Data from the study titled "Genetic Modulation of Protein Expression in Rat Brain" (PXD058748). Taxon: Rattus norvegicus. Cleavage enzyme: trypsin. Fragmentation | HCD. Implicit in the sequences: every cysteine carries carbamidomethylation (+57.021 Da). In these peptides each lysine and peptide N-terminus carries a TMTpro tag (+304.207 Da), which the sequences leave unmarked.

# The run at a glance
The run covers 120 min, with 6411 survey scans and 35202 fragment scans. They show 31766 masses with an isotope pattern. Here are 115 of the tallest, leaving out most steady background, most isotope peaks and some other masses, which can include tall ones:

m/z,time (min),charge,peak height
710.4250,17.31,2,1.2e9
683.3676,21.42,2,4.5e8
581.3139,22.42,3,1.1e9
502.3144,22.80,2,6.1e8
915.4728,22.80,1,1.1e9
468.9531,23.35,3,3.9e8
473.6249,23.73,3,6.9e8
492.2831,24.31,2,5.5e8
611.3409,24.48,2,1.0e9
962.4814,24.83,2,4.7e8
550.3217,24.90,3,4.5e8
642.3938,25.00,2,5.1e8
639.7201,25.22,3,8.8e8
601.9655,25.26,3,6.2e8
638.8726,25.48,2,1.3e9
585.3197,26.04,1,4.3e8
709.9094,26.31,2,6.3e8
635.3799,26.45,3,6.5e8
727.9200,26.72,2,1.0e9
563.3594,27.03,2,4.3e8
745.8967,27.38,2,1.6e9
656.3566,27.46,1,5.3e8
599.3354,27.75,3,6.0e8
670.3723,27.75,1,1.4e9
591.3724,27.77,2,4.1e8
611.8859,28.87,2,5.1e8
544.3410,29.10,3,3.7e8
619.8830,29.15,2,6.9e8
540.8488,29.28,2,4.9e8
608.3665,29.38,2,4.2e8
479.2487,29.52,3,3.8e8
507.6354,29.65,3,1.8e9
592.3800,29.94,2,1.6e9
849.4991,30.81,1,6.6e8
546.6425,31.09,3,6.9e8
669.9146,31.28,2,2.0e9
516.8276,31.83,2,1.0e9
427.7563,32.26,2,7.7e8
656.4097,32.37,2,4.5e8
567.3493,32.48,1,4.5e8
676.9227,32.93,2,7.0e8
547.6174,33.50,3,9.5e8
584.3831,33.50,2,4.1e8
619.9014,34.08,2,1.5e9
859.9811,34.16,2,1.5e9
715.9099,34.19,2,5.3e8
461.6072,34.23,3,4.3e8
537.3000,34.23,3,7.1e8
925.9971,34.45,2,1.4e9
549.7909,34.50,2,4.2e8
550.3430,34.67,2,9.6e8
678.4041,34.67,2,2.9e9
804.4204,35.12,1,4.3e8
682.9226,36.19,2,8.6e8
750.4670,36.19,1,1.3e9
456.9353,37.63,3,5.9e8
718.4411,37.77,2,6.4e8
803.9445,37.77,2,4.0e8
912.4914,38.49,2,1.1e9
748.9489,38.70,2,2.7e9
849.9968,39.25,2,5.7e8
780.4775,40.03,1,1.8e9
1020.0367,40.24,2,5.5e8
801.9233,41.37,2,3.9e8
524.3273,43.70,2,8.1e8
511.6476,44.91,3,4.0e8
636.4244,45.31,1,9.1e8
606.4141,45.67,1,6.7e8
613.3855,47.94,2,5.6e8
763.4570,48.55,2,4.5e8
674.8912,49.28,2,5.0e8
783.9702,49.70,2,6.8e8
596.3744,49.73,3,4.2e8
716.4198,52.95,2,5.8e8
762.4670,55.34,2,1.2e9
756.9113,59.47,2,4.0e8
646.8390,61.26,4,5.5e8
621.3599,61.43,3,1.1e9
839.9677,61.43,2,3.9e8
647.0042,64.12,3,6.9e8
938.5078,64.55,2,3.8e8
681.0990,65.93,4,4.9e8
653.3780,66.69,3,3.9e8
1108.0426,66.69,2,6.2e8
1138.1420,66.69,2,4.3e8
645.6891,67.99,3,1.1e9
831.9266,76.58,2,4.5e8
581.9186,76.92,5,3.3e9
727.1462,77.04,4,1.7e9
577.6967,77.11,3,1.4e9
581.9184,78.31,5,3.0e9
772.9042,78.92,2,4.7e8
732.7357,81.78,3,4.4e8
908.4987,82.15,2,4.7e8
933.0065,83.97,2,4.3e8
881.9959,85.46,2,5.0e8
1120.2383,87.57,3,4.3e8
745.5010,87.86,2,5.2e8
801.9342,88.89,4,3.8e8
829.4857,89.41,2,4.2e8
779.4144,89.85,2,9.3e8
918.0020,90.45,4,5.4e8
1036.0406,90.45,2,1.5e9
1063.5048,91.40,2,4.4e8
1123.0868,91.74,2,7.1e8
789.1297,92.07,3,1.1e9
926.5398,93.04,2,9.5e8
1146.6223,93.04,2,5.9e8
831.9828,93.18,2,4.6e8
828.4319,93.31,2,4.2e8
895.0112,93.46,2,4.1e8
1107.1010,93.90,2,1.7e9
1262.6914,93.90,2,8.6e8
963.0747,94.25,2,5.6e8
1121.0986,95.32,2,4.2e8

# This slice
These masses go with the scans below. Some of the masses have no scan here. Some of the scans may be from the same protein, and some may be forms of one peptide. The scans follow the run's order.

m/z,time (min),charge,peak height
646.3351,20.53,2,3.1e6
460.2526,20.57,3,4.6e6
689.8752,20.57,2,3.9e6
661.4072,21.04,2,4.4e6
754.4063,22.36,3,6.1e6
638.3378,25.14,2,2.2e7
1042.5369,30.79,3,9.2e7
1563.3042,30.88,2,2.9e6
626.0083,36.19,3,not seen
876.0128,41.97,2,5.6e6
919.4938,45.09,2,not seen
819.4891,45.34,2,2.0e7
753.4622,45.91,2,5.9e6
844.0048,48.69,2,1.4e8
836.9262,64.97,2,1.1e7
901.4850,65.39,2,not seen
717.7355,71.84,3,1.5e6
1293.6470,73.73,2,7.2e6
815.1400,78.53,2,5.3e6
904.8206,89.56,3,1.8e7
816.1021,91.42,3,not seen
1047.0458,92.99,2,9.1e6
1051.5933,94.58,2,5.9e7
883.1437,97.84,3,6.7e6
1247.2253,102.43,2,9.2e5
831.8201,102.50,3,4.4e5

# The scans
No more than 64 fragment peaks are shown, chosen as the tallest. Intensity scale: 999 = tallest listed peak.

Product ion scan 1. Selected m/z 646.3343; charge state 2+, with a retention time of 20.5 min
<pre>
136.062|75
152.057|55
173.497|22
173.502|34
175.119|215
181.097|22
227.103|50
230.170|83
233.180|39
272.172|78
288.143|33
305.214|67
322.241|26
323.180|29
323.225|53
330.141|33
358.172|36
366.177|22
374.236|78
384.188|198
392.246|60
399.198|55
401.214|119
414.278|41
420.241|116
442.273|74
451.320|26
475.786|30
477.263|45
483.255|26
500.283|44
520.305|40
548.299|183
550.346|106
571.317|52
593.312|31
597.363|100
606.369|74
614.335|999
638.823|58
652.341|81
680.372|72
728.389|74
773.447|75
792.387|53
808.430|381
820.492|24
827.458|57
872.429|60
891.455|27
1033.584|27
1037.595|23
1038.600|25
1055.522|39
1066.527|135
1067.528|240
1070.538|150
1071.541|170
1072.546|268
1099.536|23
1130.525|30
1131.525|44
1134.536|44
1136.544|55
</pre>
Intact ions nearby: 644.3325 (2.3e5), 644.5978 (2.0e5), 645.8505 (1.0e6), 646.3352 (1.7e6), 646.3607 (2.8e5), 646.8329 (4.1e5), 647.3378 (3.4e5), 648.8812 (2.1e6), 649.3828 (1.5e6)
What it could be: {"DGAPM(ox)VPER": "99%"}
From: Microtubule-associated protein 6 (Map6, Q63560)
Identified fragments: 614.335 [p-CH4SO++], 808.430 [y8-CH4SO], 175.119 [y1], 384.188 [y3-NH3], 548.299 [b3], 401.214 [y3], 420.241 [b1], 728.389 [b5-CH4SO], 680.372 [y6-CH4SO], 305.214 [tag ion], 872.429 [y8], 392.246 [a1], 827.458 [b6-CH4SO], 399.198 [y7-H2O++], 792.387 [b5], 477.263 [b2], 500.283 [y4], 520.305 [a3], 891.455 [b6], 483.255 [y4-NH3], 1099.536 [b8-H2O]

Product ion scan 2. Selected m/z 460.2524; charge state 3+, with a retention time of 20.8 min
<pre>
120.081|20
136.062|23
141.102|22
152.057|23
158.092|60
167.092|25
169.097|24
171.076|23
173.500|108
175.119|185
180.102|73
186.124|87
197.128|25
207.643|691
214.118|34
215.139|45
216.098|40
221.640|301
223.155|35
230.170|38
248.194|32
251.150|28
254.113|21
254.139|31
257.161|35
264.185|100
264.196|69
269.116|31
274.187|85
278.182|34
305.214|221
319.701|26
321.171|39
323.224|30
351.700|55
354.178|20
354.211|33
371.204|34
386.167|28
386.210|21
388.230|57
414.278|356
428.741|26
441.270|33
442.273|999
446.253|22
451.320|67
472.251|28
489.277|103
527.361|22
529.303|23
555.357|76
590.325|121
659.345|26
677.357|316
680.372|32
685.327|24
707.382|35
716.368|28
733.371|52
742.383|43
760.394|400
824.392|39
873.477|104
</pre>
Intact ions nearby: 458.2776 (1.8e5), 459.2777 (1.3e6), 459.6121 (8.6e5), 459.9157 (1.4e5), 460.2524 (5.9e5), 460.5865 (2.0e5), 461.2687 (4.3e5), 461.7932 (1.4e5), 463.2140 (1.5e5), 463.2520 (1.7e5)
What it could be: {"HIM(ox)STTNVR": "99%"}
From: Vesicular glutamate transporter 1 (Slc17a7, Q62634)
Identified fragments: 442.273 [b1], 760.394 [y7-CH4SO], 414.278 [a1], 677.357 [y6], 221.640 [b1++], 305.214 [tag ion], 175.119 [y1], 590.325 [y5], 873.477 [y8-CH4SO], 489.277 [y4], 186.124 [internal-NV-CO], 274.187 [y2], 555.357 [b2], 158.092 [y1-NH3], 388.230 [y3], 351.700 [b3++], 216.098 [internal-TN], 824.392 [y7], 257.161 [y2-NH3], 371.204 [y3-NH3], 278.182 [b2++], 214.118 [internal-NV], 472.251 [y4-NH3], 659.345 [y6-H2O], 527.361 [a2], 386.210 [b4-H2O++]

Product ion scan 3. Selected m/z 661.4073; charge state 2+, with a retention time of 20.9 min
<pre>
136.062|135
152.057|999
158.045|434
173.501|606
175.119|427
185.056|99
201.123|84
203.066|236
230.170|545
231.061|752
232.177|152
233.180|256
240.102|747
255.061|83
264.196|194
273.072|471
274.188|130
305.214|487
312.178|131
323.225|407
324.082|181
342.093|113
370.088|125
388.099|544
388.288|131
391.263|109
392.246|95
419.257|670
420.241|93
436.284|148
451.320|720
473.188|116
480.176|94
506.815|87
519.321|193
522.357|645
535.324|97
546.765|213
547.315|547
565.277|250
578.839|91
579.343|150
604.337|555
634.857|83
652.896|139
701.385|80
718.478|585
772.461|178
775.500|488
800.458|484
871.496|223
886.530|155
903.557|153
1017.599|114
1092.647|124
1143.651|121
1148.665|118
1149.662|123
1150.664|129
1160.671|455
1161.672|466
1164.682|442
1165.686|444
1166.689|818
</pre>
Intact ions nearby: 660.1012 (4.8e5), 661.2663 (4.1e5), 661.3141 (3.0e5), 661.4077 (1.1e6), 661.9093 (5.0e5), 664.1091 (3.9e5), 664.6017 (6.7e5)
What it could be: {"NQGPVAK": "99%"}
From: Microtubule-associated protein 6 (Map6, Q63560)
Identified fragments: 451.320 [y1], 419.257 [b1], 522.357 [y2], 718.478 [y4], 604.337 [b3], 547.315 [b2], 775.500 [y5], 305.214 [tag ion], 800.458 [b5], 871.496 [b6], 519.321 [a2], 772.461 [a5], 886.530 [y6-NH3], 903.557 [y6], 652.896 [p-NH3++], 391.263 [a1], 701.385 [b4]

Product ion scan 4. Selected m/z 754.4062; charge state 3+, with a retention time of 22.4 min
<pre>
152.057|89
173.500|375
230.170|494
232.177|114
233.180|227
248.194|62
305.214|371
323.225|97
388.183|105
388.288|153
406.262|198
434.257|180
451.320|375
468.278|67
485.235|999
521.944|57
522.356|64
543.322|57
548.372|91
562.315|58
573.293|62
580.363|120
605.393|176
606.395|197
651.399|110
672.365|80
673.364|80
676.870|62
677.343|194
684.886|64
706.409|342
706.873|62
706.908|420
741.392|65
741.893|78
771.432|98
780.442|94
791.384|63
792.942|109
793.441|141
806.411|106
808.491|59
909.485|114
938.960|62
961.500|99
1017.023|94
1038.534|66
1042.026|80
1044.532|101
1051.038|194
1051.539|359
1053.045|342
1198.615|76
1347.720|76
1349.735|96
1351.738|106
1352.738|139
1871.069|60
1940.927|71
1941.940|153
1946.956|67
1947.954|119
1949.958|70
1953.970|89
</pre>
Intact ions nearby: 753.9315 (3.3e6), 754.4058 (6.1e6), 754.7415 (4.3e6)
What it could be: {"EGADNKEEEAEK": "99%"}
From: RGD1562502 protein (RGD1562502, B2RYV5)
Identified fragments: 451.320 [y1], 305.214 [tag ion], 406.262 [a1], 677.343 [b4], 434.257 [b1], 793.441 [y8++ isotope], 1352.738 [b7], 580.363 [y2], 909.485 [y5], 651.399 [y3], 792.942 [y8++], 780.442 [y4], 741.893 [b8++ isotope], 1038.534 [y6], 741.392 [b8++], 791.384 [b5], 676.870 [b7++], 562.315 [b3]

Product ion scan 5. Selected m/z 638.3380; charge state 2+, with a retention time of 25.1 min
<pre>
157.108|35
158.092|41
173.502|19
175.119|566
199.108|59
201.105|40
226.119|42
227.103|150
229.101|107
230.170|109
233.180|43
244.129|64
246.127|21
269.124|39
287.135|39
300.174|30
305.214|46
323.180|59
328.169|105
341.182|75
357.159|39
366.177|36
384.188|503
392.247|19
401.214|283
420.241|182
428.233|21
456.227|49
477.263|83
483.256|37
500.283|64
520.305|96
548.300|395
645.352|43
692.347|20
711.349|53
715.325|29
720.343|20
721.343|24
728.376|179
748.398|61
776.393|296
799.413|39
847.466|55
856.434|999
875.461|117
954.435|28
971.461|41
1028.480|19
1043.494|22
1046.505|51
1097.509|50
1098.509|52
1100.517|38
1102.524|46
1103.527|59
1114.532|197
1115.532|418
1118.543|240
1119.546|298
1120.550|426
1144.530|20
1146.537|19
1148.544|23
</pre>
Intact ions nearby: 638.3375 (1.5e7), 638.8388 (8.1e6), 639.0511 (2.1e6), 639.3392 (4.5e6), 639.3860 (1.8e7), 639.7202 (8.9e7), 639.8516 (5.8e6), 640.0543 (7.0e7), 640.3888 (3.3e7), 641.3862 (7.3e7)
Relative to scan 1, the neutral mass is about 15.99 Da lighter. Shared peaks include that scan's b1, b2, b3, y1, y3 and y4. Moved by the same mass: that scan's b5 to 776.393, b6 to 875.461, y8 to 856.434.
What it could be: {"DGAPMVPER": "99%"}
From: Microtubule-associated protein 6 (Map6, Q63560)
Identified fragments: 856.434 [y8], 175.119 [y1], 384.188 [y3-NH3], 548.300 [b3], 776.393 [b5], 401.214 [y3], 420.241 [b1], 728.376 [y6], 227.103 [internal-PE], 875.461 [b6], 229.101 [internal-PM], 328.169 [internal-PMV], 520.305 [a3], 477.263 [b2], 500.283 [y4], 748.398 [a5], 199.108 [internal-PE-CO], 847.466 [a6], 711.349 [y6-NH3], 305.214 [tag ion], 645.352 [b4], 226.119 [internal-GAP], 158.092 [y1-NH3], 201.105 [internal-PM-CO], 287.135 [y2-NH3], 799.413 [y7], 357.159 [internal-GAPM], 483.256 [y4-NH3], 157.108 [y1-H2O], 392.247 [a1]

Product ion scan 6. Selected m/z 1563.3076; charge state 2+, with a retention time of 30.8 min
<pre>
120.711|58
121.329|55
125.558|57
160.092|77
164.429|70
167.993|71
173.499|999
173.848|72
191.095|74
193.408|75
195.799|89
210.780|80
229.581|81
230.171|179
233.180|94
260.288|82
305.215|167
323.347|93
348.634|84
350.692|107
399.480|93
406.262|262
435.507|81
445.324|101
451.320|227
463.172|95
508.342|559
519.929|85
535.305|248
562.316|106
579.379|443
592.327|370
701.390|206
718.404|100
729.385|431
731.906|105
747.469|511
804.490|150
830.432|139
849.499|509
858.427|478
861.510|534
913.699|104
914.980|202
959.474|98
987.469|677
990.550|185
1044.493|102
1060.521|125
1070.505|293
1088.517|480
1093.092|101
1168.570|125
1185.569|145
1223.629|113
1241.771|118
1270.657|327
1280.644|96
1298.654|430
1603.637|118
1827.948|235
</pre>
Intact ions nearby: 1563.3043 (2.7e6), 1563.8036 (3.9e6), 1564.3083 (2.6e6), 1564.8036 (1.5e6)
What it could be: {"TEGHEETPLPPAQSQTQEGGPAAGK": "99%"}
From: Microtubule-associated protein 6 (Map6, Q63560)
Identified fragments: 987.469 [b6], 508.342 [y2], 861.510 [y7], 747.469 [y5], 1088.517 [b7], 858.427 [b5], 579.379 [y3], 729.385 [b4], 1298.654 [b9], 592.327 [b3], 1270.657 [a9], 1070.505 [b7-H2O], 406.262 [b1], 535.305 [b2], 1827.948 [y16], 451.320 [y1], 701.390 [a4], 990.550 [y8], 305.215 [tag ion], 804.490 [y6], 1185.569 [b8], 830.432 [a5], 1060.521 [a7], 959.474 [a6], 1280.644 [b9-H2O]

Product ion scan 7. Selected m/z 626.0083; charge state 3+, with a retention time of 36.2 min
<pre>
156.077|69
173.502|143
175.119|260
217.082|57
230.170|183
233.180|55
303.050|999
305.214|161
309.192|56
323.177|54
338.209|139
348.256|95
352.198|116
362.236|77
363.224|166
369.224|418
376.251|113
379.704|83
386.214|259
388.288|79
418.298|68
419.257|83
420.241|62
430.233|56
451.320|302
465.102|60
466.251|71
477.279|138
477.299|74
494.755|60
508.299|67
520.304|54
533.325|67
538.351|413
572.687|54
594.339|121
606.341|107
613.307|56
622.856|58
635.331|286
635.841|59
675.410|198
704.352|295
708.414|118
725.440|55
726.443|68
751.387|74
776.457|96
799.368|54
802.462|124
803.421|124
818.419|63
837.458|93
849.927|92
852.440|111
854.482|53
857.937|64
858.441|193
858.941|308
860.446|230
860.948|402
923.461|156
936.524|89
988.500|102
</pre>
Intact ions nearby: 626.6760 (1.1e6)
What it could be: {"ATETSEVESLRPPR": "99%"}
From: Vacuolar protein sorting 13 homolog A (Vps13a, A0A8I6A4A2)
Identified fragments: 369.224 [y3], 175.119 [y1], 363.224 [y6++], 305.214 [tag ion], 923.461 [b6], 477.279 [y8++], 708.414 [y6-NH3], 352.198 [y3-NH3], 376.251 [b1], 606.341 [b3], 348.256 [a1], 837.458 [y7-NH3], 936.524 [y8-NH3], 477.299 [b2], 508.299 [y4-NH3], 635.841 [y11++], 725.440 [y6], 854.482 [y7]

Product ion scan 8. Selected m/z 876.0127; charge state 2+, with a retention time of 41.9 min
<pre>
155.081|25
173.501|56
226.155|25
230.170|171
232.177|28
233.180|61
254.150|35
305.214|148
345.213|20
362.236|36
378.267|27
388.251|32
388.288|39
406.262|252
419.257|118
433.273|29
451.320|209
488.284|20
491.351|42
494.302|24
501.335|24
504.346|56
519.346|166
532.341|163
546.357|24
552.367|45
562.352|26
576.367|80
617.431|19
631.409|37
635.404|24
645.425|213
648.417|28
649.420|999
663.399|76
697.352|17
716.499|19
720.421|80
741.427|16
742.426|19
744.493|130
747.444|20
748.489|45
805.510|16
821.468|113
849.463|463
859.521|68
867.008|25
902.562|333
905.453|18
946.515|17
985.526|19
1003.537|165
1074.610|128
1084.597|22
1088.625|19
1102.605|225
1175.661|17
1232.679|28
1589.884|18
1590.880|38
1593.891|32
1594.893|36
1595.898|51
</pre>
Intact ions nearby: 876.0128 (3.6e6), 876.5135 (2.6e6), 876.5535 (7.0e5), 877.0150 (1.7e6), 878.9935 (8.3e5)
What it could be: {"TIGSGEPGVPTK": "99%"}
From: RNA binding motif protein 26 (Rbm26, D3ZRC3)
Identified fragments: 649.420 [y3], 849.463 [b6], 902.562 [y6], 406.262 [b1], 1102.605 [b9], 451.320 [y1], 519.346 [b2], 1003.537 [b8], 305.214 [tag ion], 1074.610 [a9], 821.468 [a6], 576.367 [b3], 720.421 [b5], 663.399 [b4], 748.489 [y4], 552.367 [y2], 491.351 [a2], 631.409 [y3-H2O], 254.150 [internal-PGV], 1232.679 [y10], 378.267 [a1], 155.081 [internal-PG], 867.008 [p-H2O++], 501.335 [b2-H2O], 635.404 [a4], 1084.597 [b9-H2O], 985.526 [b8-H2O], 1088.625 [y8], 1175.661 [y9], 946.515 [b7], 805.510 [y5]

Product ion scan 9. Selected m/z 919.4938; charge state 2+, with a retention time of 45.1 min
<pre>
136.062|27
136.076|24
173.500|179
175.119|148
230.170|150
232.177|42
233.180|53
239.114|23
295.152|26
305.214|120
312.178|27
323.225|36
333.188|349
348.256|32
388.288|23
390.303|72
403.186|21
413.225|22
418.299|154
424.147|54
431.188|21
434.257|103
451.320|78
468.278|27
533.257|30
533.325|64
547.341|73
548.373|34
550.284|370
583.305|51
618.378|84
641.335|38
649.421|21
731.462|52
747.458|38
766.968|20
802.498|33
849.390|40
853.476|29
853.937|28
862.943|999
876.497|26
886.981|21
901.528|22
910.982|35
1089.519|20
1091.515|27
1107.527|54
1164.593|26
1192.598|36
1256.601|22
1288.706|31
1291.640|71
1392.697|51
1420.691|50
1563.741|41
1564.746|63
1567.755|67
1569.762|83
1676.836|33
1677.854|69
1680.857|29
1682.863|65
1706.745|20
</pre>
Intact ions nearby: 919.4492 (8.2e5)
What it could be: {"LEAIANSGLDHTHR": "99%"}
From: Choline transporter-like protein 1 (Slc44a1, Q8VII6)
Identified fragments: 550.284 [y4], 418.299 [b1], 175.119 [y1], 305.214 [tag ion], 618.378 [b3], 547.341 [b2], 390.303 [a1], 1291.640 [y12], 1107.527 [y10], 731.462 [b4], 1420.691 [y13], 910.982 [p-NH3++], 802.498 [b5], 1288.706 [b10], 533.257 [y4-NH3], 312.178 [y2], 295.152 [y2-NH3], 413.225 [y3], 1089.519 [y10-H2O]

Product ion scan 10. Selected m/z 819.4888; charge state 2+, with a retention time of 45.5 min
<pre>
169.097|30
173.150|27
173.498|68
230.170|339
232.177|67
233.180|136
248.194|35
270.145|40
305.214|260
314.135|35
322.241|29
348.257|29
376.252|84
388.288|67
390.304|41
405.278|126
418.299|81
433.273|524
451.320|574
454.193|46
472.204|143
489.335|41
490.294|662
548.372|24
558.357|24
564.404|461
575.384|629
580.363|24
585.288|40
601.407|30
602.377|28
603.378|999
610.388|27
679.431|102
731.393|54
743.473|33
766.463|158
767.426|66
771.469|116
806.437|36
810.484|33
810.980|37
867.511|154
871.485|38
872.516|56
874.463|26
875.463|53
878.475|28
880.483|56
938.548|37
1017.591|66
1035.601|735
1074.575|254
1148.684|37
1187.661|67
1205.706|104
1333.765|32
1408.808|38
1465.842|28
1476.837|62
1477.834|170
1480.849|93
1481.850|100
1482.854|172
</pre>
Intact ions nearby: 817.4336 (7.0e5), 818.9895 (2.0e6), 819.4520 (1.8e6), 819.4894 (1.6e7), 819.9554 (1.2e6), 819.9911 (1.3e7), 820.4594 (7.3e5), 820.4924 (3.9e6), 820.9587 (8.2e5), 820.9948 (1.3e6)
What it could be: {"QGLPATSDIK": "99%"}
From: Phospholipid-transporting ATPase (Atp8a1, A6JDA0)
Identified fragments: 603.378 [b3], 1035.601 [y7], 490.294 [b2], 575.384 [a3], 451.320 [y1], 433.273 [b1], 564.404 [y2], 305.214 [tag ion], 1074.575 [b8], 766.463 [y4], 867.511 [y5], 472.204 [internal-PATSD], 405.278 [a1], 771.469 [b5], 1205.706 [y9], 679.431 [y3], 1187.661 [b9], 1017.591 [y7-H2O], 872.516 [b6], 585.288 [internal-PATSDI], 270.145 [internal-PAT], 810.980 [p-NH3++], 938.548 [y6], 1148.684 [y8], 810.484 [p-H2O++], 743.473 [a5], 169.097 [internal-PA]

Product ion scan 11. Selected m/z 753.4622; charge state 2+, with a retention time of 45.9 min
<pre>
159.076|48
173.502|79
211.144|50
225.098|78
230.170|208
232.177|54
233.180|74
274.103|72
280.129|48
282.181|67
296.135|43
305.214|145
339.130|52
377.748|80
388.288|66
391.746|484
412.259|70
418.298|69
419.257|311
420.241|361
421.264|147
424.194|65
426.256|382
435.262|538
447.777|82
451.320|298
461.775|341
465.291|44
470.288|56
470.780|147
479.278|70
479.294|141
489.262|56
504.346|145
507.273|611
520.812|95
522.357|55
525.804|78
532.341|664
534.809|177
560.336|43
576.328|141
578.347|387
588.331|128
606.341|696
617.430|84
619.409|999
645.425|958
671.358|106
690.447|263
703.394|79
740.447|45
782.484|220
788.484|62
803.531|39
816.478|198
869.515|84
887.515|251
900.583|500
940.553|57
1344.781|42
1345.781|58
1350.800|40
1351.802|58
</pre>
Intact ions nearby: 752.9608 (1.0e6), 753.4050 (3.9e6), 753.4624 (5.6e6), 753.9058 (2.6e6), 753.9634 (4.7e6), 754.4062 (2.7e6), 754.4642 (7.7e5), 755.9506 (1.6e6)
What it could be: {"DSVPLAPAK": "99%"}
From: Microtubule-associated protein 6 (Map6, Q63560)
Identified fragments: 619.409 [y3], 606.341 [b3], 507.273 [b2], 900.583 [y6], 578.347 [a3], 420.241 [b1], 451.320 [y1], 690.447 [y4], 887.515 [b6], 816.478 [b5], 305.214 [tag ion], 504.346 [y2-H2O], 588.331 [b3-H2O], 703.394 [b4], 479.278 [a2], 282.181 [internal-PLA], 788.484 [a5], 489.262 [b2-H2O], 522.357 [y2], 211.144 [internal-PL], 803.531 [y5]

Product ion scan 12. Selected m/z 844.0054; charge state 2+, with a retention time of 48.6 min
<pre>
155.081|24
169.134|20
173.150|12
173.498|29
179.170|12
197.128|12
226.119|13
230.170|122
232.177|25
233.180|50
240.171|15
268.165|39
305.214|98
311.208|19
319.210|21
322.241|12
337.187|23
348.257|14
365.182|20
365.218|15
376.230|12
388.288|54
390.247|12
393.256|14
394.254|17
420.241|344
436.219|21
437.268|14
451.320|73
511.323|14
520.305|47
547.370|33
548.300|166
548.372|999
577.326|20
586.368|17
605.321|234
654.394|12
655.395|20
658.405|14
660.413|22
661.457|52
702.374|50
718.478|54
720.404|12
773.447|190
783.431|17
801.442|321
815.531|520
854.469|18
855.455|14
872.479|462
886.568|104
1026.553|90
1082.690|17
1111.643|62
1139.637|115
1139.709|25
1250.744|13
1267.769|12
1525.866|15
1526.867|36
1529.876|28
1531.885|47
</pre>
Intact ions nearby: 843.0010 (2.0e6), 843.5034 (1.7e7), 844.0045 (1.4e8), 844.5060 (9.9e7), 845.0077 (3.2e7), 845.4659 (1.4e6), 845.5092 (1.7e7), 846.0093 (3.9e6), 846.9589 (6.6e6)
What it could be: {"DQGPVAPGLPK": "99%"}
From: Microtubule-associated protein 6 (Map6, Q63560)
Identified fragments: 548.372 [y2], 815.531 [y5], 872.479 [b6], 420.241 [b1], 801.442 [b5], 605.321 [b3], 773.447 [a5], 548.300 [b2], 1139.637 [b9], 886.568 [y6], 305.214 [tag ion], 1026.553 [b8], 451.320 [y1], 1111.643 [a9], 718.478 [y4], 661.457 [y3], 702.374 [b4], 520.305 [a2], 268.165 [internal-PVA], 1139.709 [y9], 155.081 [internal-GP], 577.326 [a3], 169.134 [internal-PV-CO], 854.469 [b6-H2O], 1082.690 [y8], 783.431 [b5-H2O], 365.218 [internal-PVAP], 855.455 [b6-NH3], 1250.744 [y10-NH3], 226.119 [internal-APG], 1267.769 [y10], 197.128 [internal-PV]

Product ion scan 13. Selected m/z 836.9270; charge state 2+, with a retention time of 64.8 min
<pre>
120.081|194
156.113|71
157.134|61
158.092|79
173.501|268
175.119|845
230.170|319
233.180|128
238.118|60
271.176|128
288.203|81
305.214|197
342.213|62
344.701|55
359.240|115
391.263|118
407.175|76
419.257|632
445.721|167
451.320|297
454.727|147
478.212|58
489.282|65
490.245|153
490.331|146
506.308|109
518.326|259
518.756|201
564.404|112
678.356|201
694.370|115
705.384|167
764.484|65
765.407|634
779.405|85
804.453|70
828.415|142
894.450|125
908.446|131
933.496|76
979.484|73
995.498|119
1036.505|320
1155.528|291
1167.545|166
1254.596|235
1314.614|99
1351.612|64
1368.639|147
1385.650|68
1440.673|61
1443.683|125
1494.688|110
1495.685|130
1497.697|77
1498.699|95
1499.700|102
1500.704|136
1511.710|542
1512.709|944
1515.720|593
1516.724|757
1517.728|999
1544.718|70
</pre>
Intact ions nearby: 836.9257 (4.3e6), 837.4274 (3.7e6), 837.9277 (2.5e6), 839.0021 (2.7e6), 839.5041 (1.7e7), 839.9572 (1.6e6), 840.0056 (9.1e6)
What it could be: {"NVCTEAGMFAIR": "99%"}
From: 26S proteasome regulatory subunit 10B (Psmc6, A6KDZ6)
Identified fragments: 175.119 [y1], 765.407 [y7], 419.257 [b1], 1036.505 [b7], 1155.528 [y10], 518.326 [b2], 1254.596 [y11], 678.356 [b3], 305.214 [tag ion], 120.081 [imm F], 1167.545 [b8], 490.331 [a2], 828.415 [p-NH3++], 908.446 [b5], 271.176 [y2-NH3], 894.450 [y8], 995.498 [y9], 391.263 [a1], 694.370 [y6], 359.240 [y3], 506.308 [y4], 1314.614 [b9], 779.405 [b4], 288.203 [y2], 158.092 [y1-NH3], 407.175 [internal-AGMF], 979.484 [b6], 1385.650 [b10], 489.282 [y4-NH3], 342.213 [y3-NH3]

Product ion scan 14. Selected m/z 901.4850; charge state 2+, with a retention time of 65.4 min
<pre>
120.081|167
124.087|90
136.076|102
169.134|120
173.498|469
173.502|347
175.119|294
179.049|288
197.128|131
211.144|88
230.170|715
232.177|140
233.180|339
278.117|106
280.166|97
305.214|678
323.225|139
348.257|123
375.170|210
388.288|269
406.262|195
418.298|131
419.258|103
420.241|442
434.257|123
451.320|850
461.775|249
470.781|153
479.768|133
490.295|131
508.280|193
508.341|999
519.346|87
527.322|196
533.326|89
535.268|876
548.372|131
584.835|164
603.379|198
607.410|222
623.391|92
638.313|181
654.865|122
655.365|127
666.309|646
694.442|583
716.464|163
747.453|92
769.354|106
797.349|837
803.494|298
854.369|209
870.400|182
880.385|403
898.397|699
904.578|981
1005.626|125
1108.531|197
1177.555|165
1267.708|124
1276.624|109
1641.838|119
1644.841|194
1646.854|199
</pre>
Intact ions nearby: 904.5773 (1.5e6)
What it could be: {"DDMMTPISVGK": "99%"}
From: Vacuolar protein sorting 13 homolog A (Vps13a, A0A8I6A4A2)
Identified fragments: 508.341 [y2], 904.578 [y6], 535.268 [b2], 451.320 [y1], 797.349 [b4], 898.397 [b5], 305.214 [tag ion], 666.309 [b3], 694.442 [y4], 420.241 [b1], 880.385 [b5-H2O], 607.410 [y3], 1108.531 [b7], 870.400 [a5], 638.313 [a3], 1177.555 [b8-H2O], 1005.626 [y7], 1267.708 [y9], 1276.624 [b9-H2O], 769.354 [a4], 211.144 [internal-PI]

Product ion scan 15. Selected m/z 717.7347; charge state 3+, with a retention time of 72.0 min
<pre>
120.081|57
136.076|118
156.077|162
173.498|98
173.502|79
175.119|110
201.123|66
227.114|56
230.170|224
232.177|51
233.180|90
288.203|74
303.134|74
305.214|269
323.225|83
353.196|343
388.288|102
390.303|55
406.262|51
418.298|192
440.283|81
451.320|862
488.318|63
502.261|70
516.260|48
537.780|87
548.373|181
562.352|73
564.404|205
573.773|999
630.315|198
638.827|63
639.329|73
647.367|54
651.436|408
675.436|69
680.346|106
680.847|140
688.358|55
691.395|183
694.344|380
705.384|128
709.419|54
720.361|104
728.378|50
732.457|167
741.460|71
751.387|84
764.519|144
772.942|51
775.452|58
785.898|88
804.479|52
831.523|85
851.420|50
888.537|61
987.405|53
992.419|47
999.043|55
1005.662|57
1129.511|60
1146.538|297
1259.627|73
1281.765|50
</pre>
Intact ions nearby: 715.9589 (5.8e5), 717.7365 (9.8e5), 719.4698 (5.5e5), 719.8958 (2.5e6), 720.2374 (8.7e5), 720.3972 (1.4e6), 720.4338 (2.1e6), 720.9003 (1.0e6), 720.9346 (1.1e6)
What it could be: {"REDYYDIQLSIK": "99%"}
From: Ubiquitin carboxyl-terminal hydrolase 7 (Usp7, Q4VSI4)
Identified fragments: 573.773 [b6++], 451.320 [y1], 651.436 [y3], 694.344 [b8++], 353.196 [b3++], 1146.538 [b6], 305.214 [tag ion], 564.404 [y2], 630.315 [b7++], 764.519 [y4], 705.384 [b3], 136.076 [imm Y], 1259.627 [b7], 201.123 [internal-LS], 1129.511 [b6-NH3], 1005.662 [y6], 688.358 [b3-NH3], 851.420 [b4-NH3], 516.260 [b5++]

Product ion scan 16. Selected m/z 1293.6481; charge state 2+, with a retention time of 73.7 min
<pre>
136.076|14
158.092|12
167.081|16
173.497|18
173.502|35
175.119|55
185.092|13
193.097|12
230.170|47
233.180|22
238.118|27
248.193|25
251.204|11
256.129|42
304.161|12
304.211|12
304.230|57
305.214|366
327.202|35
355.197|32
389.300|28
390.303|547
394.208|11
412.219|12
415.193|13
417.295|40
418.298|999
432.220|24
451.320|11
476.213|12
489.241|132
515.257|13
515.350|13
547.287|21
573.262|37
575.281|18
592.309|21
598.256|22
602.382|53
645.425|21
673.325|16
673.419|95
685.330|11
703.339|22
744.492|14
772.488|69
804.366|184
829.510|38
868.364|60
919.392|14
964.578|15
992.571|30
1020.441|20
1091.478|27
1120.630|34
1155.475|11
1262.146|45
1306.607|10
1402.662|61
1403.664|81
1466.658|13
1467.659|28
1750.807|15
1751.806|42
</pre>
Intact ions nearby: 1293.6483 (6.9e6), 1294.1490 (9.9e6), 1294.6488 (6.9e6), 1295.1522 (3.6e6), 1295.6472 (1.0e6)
What it could be: {"IPSAVGYQPTLATDM(ox)GTMQER": "60%", "IPSAVGYQPTLATDMGTM(ox)QER": "40%"}
Same sequence; the site is what is uncertain.
From: ATP synthase F(1) complex catalytic subunit beta, mitochondrial (Atp5f1b, P10719)
Identified fragments for the first candidate: 418.298 [b1], 390.303 [a1], 305.214 [tag ion], 804.366 [y7-CH4SO], 673.419 [b4], 1403.664 [y13-CH4SO isotope], 772.488 [b5], 1402.662 [y13-CH4SO], 868.364 [y7], 175.119 [y1], 602.382 [b3], 256.129 [internal-PSA], 829.510 [b6], 1120.630 [b8], 355.197 [internal-PSAV], 992.571 [b7], 1091.478 [y10-CH4SO], 238.118 [internal-PSA-H2O], 432.220 [y3], 645.425 [a4], 1020.441 [y9-CH4SO], 575.281 [internal-PSAVGY], 167.081 [internal-PS-H2O], 1750.807 [y16-CH4SO], 964.578 [a7], 136.076 [imm Y], 744.492 [a5], 919.392 [y8-CH4SO], 1466.658 [y13], 515.350 [b2], 415.193 [y3-NH3], 185.092 [internal-PS], 158.092 [y1-NH3], 412.219 [internal-PSAVG], 304.161 [y2], 1155.475 [y10]

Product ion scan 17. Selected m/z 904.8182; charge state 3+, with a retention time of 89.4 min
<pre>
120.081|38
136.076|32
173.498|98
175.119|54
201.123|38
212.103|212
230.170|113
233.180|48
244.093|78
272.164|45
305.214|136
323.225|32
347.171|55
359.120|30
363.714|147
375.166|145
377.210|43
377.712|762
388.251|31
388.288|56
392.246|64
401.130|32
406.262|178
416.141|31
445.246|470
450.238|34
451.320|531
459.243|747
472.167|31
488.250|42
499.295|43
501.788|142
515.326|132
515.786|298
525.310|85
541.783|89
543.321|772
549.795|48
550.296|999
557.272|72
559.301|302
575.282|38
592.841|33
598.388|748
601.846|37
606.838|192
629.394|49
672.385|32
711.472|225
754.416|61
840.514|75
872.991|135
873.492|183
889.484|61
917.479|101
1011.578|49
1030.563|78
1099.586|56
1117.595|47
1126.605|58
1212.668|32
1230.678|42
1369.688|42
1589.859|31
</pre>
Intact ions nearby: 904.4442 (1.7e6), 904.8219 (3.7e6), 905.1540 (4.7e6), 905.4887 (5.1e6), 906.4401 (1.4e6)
What it could be: {"THPNYISIINEDGNEIFK": "99%"}
From: Glutamate carboxypeptidase 2 (Folh1, P70627)
Identified fragments: 550.296 [b7-H2O++], 543.321 [b2], 377.712 [b4++], 598.388 [y2], 459.243 [b5++], 451.320 [y1], 559.301 [b7++], 515.786 [b6++], 711.472 [y3], 212.103 [internal-PN], 606.838 [b8-H2O++], 406.262 [b1], 375.166 [internal-PNY], 305.214 [tag ion], 515.326 [a2], 917.479 [b5], 525.310 [b2-H2O], 1030.563 [b6], 244.093 [internal-NE], 840.514 [y4], 889.484 [y13-H2O++], 754.416 [b4], 1126.605 [y7], 1099.586 [b7-H2O], 1011.578 [y6], 1117.595 [b7], 272.164 [b2++], 488.250 [internal-PNYI], 1369.688 [y9], 1230.678 [b8], 201.123 [internal-IS], 575.282 [internal-PNYIS], 120.081 [imm F], 450.238 [b5-H2O++], 672.385 [b9++], 1212.668 [b8-H2O], 136.076 [imm Y], 416.141 [internal-NEDG], 359.120 [internal-NED]

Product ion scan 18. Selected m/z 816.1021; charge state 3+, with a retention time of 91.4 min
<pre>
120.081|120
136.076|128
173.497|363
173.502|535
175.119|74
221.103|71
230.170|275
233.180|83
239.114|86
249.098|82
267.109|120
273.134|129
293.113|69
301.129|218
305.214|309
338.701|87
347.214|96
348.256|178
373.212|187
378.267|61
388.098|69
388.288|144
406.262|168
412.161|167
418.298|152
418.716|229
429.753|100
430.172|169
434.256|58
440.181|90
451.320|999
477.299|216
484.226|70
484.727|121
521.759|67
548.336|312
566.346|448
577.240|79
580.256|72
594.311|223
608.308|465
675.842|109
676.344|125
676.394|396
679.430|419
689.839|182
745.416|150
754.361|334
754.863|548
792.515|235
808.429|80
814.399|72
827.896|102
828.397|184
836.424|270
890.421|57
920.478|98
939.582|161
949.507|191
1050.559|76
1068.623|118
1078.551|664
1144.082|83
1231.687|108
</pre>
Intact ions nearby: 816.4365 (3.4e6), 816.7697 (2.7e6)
What it could be: {"TAAQCLEHYEFLLDK": "99%"}
From: Cell division cycle 5-like protein (Cdc5l, O08837)
Identified fragments: 451.320 [y1], 1078.551 [b7], 754.863 [b10++ isotope], 608.308 [b8++], 566.346 [y2], 679.430 [y3], 676.394 [b4], 754.361 [b10++], 548.336 [b3], 305.214 [tag ion], 836.424 [b5], 792.515 [y4], 301.129 [internal-HY], 477.299 [b2], 949.507 [b6], 828.397 [b11++ isotope], 689.839 [b9++], 430.172 [internal-EHY], 406.262 [b1], 412.161 [internal-EHY-H2O], 939.582 [y5], 273.134 [internal-HY-CO], 136.076 [imm Y], 267.109 [internal-EH], 120.081 [imm F], 1068.623 [y6], 1231.687 [y7], 827.896 [b11++], 440.181 [internal-YEF], 239.114 [internal-EH-CO], 249.098 [internal-EH-H2O], 808.429 [a5], 577.240 [internal-HYEF], 1050.559 [a7], 293.113 [internal-YE], 378.267 [a1]

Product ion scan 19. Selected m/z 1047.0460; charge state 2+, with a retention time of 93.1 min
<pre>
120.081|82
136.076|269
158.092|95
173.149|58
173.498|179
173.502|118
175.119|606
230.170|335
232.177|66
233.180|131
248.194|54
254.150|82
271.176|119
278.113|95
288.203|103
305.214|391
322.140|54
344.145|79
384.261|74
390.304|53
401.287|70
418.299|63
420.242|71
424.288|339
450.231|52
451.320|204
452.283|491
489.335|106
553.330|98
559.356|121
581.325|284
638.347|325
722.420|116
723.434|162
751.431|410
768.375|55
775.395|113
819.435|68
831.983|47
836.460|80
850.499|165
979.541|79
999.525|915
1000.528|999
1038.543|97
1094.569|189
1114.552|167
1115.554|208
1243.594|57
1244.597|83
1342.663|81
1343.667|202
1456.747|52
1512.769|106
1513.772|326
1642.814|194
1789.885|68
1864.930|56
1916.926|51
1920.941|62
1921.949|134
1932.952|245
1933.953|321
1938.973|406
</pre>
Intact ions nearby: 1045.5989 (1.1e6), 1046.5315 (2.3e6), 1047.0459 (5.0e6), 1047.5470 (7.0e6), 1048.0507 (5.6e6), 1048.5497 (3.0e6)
What it could be: {"FEGIVEDYNYGTLLR": "99%"}
From: RGD1562502 protein (RGD1562502, B2RYV5)
Identified fragments: 1000.528 [y8 isotope], 999.525 [y8], 175.119 [y1], 452.283 [b1], 751.431 [b4], 305.214 [tag ion], 424.288 [a1], 638.347 [b3], 581.325 [b2], 136.076 [imm Y], 1115.554 [y9 isotope], 1094.569 [b7], 1114.552 [y9], 850.499 [b5], 723.434 [a4], 559.356 [y5], 271.176 [y2-NH3], 722.420 [y6], 1512.769 [y13], 288.203 [y2], 553.330 [a2], 1038.543 [p-NH3++], 158.092 [y1-NH3], 278.113 [internal-YN], 1244.597 [y10 isotope], 120.081 [imm F], 1342.663 [y11], 836.460 [y7], 979.541 [b6], 344.145 [internal-VED], 384.261 [y3-NH3], 401.287 [y3], 819.435 [y7-NH3], 1243.594 [y10], 322.140 [internal-YGT]

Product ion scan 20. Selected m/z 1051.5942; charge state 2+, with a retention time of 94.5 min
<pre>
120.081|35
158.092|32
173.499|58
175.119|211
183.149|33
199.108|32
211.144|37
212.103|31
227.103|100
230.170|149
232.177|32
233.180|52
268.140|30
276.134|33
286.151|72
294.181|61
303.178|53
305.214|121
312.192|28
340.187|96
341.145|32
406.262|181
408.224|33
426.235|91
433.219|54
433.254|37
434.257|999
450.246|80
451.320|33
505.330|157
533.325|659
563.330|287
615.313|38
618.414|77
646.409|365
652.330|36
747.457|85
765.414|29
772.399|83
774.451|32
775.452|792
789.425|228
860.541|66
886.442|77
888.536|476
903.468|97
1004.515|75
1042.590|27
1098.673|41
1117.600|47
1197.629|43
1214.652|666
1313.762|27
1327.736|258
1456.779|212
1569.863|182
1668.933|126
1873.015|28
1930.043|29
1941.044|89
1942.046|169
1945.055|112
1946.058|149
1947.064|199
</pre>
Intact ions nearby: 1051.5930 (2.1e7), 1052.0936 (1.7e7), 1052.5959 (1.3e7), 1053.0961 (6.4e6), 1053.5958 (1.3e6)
What it could be: {"EVIELPLTNPELFQR": "99%"}
From: 26S proteasome regulatory subunit 10B (Psmc6, A6KDZ6)
Identified fragments: 434.257 [b1], 775.452 [b4], 1214.652 [y10], 533.325 [b2], 888.536 [b5], 646.409 [b3], 563.330 [y4], 1327.736 [y11], 789.425 [y6], 1456.779 [y12], 175.119 [y1], 1569.863 [y13], 406.262 [a1], 505.330 [a2], 1668.933 [y14], 305.214 [tag ion], 227.103 [internal-PE], 903.468 [y7], 340.187 [internal-ELP], 426.235 [internal-PLTN], 747.457 [a4], 772.399 [y6-NH3], 450.246 [y3], 618.414 [a3], 886.442 [y7-NH3], 1004.515 [y8], 286.151 [y2-NH3], 860.541 [a5], 294.181 [internal-PLT-H2O], 433.219 [y3-NH3], 303.178 [y2], 1117.600 [y9], 1197.629 [y10-NH3], 1098.673 [b7], 615.313 [internal-PELFQ], 211.144 [internal-LP], 652.330 [internal-PLTNPE], 120.081 [imm F], 183.149 [internal-LP-CO], 276.134 [internal-FQ], 341.145 [internal-NPE], 158.092 [y1-NH3], 199.108 [internal-PE-CO], 212.103 [internal-NP], 312.192 [internal-PLT], 1313.762 [b9], 1042.590 [p-H2O++]

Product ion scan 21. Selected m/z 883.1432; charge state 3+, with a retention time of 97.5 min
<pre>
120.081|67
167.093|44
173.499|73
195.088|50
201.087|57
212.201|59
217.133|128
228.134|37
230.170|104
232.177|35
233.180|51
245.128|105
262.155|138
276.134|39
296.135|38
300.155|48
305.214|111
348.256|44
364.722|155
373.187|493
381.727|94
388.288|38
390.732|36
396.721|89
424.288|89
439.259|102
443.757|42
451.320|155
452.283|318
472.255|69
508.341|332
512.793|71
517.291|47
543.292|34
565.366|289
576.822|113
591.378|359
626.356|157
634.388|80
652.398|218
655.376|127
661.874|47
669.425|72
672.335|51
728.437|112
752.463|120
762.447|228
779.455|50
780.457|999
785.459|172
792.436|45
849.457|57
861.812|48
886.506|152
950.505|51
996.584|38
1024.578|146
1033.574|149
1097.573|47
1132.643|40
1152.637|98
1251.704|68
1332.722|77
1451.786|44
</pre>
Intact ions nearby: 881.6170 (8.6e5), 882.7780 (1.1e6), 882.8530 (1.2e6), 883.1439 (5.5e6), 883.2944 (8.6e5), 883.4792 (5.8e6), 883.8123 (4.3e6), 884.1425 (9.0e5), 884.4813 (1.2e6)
What it could be: {"FLSQPFQVAEVFTGHM(ox)GK": "99%"}
From: ATP synthase F(1) complex catalytic subunit beta, mitochondrial (Atp5f1b, P10719)
Identified fragments: 780.457 [b4], 373.187 [internal-QPF], 591.378 [y3-CH4SO], 508.341 [y2], 452.283 [b1], 565.366 [b2], 762.447 [b4-H2O], 652.398 [b3], 785.459 [y5-CH4SO], 451.320 [y1], 364.722 [y4-CH4SO++], 886.506 [y6-CH4SO], 1033.574 [y7-CH4SO], 1024.578 [b6], 217.133 [internal-PF-CO], 655.376 [y3], 752.463 [a4], 728.437 [y4-CH4SO], 305.214 [tag ion], 245.128 [internal-PF], 1152.637 [b7], 424.288 [a1], 396.721 [y4++], 634.388 [b3-H2O], 1332.722 [y10-CH4SO], 472.255 [internal-PFQV], 1251.704 [b8], 120.081 [imm F], 201.087 [internal-AE], 849.457 [y5], 672.335 [internal-PFQVAE], 950.505 [y6], 195.088 [internal-GH], 861.812 [p-CH4SO+++], 300.155 [internal-VAE], 1097.573 [y7], 792.436 [y4], 167.093 [internal-GH-CO], 1451.786 [b10], 1132.643 [y8-CH4SO], 276.134 [internal-FQ], 296.135 [internal-TGH], 996.584 [a6], 228.134 [internal-QV], 543.292 [internal-PFQVA]

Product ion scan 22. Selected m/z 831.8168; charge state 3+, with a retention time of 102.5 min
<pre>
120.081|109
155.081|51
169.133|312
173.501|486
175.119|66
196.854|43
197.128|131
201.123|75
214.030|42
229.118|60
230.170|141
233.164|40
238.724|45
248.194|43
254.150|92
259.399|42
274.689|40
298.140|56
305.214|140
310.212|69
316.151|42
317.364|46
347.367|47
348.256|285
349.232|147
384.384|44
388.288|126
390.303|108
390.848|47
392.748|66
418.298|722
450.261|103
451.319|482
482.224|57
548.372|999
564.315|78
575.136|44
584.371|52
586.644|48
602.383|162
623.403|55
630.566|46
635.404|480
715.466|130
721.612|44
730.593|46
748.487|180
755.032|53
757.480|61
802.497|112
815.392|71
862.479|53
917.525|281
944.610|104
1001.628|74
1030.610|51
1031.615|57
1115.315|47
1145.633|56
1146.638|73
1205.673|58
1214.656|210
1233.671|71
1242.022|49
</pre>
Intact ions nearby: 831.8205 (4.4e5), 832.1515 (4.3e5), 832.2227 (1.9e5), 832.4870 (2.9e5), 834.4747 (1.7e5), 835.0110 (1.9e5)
What it could be: {"LPSISDLDSIFGPVLSPK": "99%"}
From: SH3-containing GRB2-like protein 3-interacting protein 1 (Sgip1, P0DJJ3)
Identified fragments: 548.372 [y2], 418.298 [b1], 451.319 [y1], 635.404 [y3], 169.133 [internal-PV-CO], 917.525 [b6], 1214.656 [b9-H2O], 748.487 [y4], 602.383 [b3], 305.214 [tag ion], 197.128 [internal-PV], 715.466 [b4], 802.497 [b5], 120.081 [imm F], 390.303 [a1], 944.610 [y6], 254.150 [internal-GPV], 201.123 [internal-SI], 1001.628 [y7], 1146.638 [b8 isotope], 310.212 [internal-PVL], 229.118 [internal-DL], 1031.615 [b7 isotope], 1145.633 [b8], 298.140 [internal-ISD-H2O], 584.371 [b3-H2O], 155.081 [internal-GP], 1030.610 [b7], 316.151 [internal-ISD], 274.689 [y2++]

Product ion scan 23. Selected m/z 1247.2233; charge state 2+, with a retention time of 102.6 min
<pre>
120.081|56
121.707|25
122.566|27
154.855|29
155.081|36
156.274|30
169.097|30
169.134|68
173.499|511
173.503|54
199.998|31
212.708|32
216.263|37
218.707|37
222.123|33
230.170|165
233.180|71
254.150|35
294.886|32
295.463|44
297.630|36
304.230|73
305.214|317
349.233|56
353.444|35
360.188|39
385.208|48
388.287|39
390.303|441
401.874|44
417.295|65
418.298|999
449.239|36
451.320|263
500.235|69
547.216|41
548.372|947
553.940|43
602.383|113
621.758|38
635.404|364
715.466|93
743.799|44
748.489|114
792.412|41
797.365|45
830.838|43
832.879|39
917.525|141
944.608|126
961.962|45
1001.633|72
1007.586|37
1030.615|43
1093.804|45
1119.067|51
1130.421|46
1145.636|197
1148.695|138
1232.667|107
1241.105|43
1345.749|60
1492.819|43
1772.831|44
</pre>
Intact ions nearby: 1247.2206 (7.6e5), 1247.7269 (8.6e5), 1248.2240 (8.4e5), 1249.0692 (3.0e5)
Same neutral mass as scan 22, in a different charge state and at about the same time. Shared peaks include scan 22's b7, b8, y1, y2, y3, y4, y6 and y7.
What it could be: {"LPSISDLDSIFGPVLSPK": "99%"}
From: SH3-containing GRB2-like protein 3-interacting protein 1 (Sgip1, P0DJJ3)
Identified fragments: 418.298 [b1], 548.372 [y2], 390.303 [a1], 635.404 [y3], 305.214 [tag ion], 451.320 [y1], 1145.636 [b8], 917.525 [b6], 1148.695 [y8], 944.608 [y6], 748.489 [y4], 602.383 [b3], 1232.667 [b9], 715.466 [b4], 1001.633 [y7], 500.235 [internal-PSISD], 1345.749 [b10], 120.081 [imm F], 385.208 [internal-PSIS], 1030.615 [b7], 1492.819 [b11], 155.081 [internal-GP], 254.150 [internal-GPV]

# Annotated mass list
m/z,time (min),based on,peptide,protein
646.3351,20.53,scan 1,DGAPM(ox)VPER,Map6
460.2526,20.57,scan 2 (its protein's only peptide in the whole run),HIM(ox)STTNVR,Slc17a7 (rests on one peptide)
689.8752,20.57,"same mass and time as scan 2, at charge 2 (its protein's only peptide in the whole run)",HIM(ox)STTNVR,Slc17a7 (rests on one peptide)
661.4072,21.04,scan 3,NQGPVAK,Map6
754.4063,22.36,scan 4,EGADNKEEEAEK,RGD1562502 protein (B2RYV5)
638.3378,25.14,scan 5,DGAPMVPER,Map6
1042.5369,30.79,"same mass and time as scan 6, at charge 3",TEGHEETPLPPAQSQTQEGGPAAGK,Map6
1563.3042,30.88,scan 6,TEGHEETPLPPAQSQTQEGGPAAGK,Map6
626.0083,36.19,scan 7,ATETSEVESLRPPR,Vps13a
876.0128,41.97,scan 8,TIGSGEPGVPTK,Rbm26
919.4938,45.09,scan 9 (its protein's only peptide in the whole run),LEAIANSGLDHTHR,Slc44a1 (rests on one peptide)
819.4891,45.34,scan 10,QGLPATSDIK,Atp8a1
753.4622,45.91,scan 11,DSVPLAPAK,Map6
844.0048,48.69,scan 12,DQGPVAPGLPK,Map6
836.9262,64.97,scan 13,NVCTEAGMFAIR,Psmc6
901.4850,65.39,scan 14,DDMMTPISVGK,Vps13a
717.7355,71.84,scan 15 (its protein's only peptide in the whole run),REDYYDIQLSIK,Usp7 (rests on one peptide)
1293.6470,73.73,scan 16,IPSAVGYQPTLATDM(ox)GTMQER (site uncertain),Atp5f1b
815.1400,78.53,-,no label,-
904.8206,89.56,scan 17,THPNYISIINEDGNEIFK,Folh1
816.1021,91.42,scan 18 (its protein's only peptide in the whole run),TAAQCLEHYEFLLDK,Cdc5l (rests on one peptide)
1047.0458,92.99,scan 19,FEGIVEDYNYGTLLR,RGD1562502 protein (B2RYV5)
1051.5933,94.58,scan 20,EVIELPLTNPELFQR,Psmc6
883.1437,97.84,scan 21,FLSQPFQVAEVFTGHM(ox)GK,Atp5f1b
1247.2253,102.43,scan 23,LPSISDLDSIFGPVLSPK,Sgip1
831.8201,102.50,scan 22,LPSISDLDSIFGPVLSPK,Sgip1

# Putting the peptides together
- Scans 1, 3, 5, 6, 11 and 12: 5 peptides of Microtubule-associated protein 6 (Map6, Q63560). These scans cover residues 340-364, 624-630, 635-645, 725-733 and 780-788 of its 952 residues.
- Scans 4 and 19: 2 peptides of RGD1562502 protein (RGD1562502, B2RYV5). These scans cover residues 108-122 and 169-180 of its 194 residues.
- Scans 7 and 14: 2 peptides of Vacuolar protein sorting 13 homolog A (Vps13a, A0A8I6A4A2). These scans cover residues 2466-2476 and 3020-3033 of its 3167 residues.
- Scans 13 and 20: 2 peptides of 26S proteasome regulatory subunit 10B (Psmc6, A6KDZ6). These scans cover residues 161-175 and 359-370 of its 403 residues.
- Scans 16 and 21: 2 peptides of ATP synthase F(1) complex catalytic subunit beta, mitochondrial (Atp5f1b, P10719). These scans cover residues 325-345 and 463-480 of its 529 residues.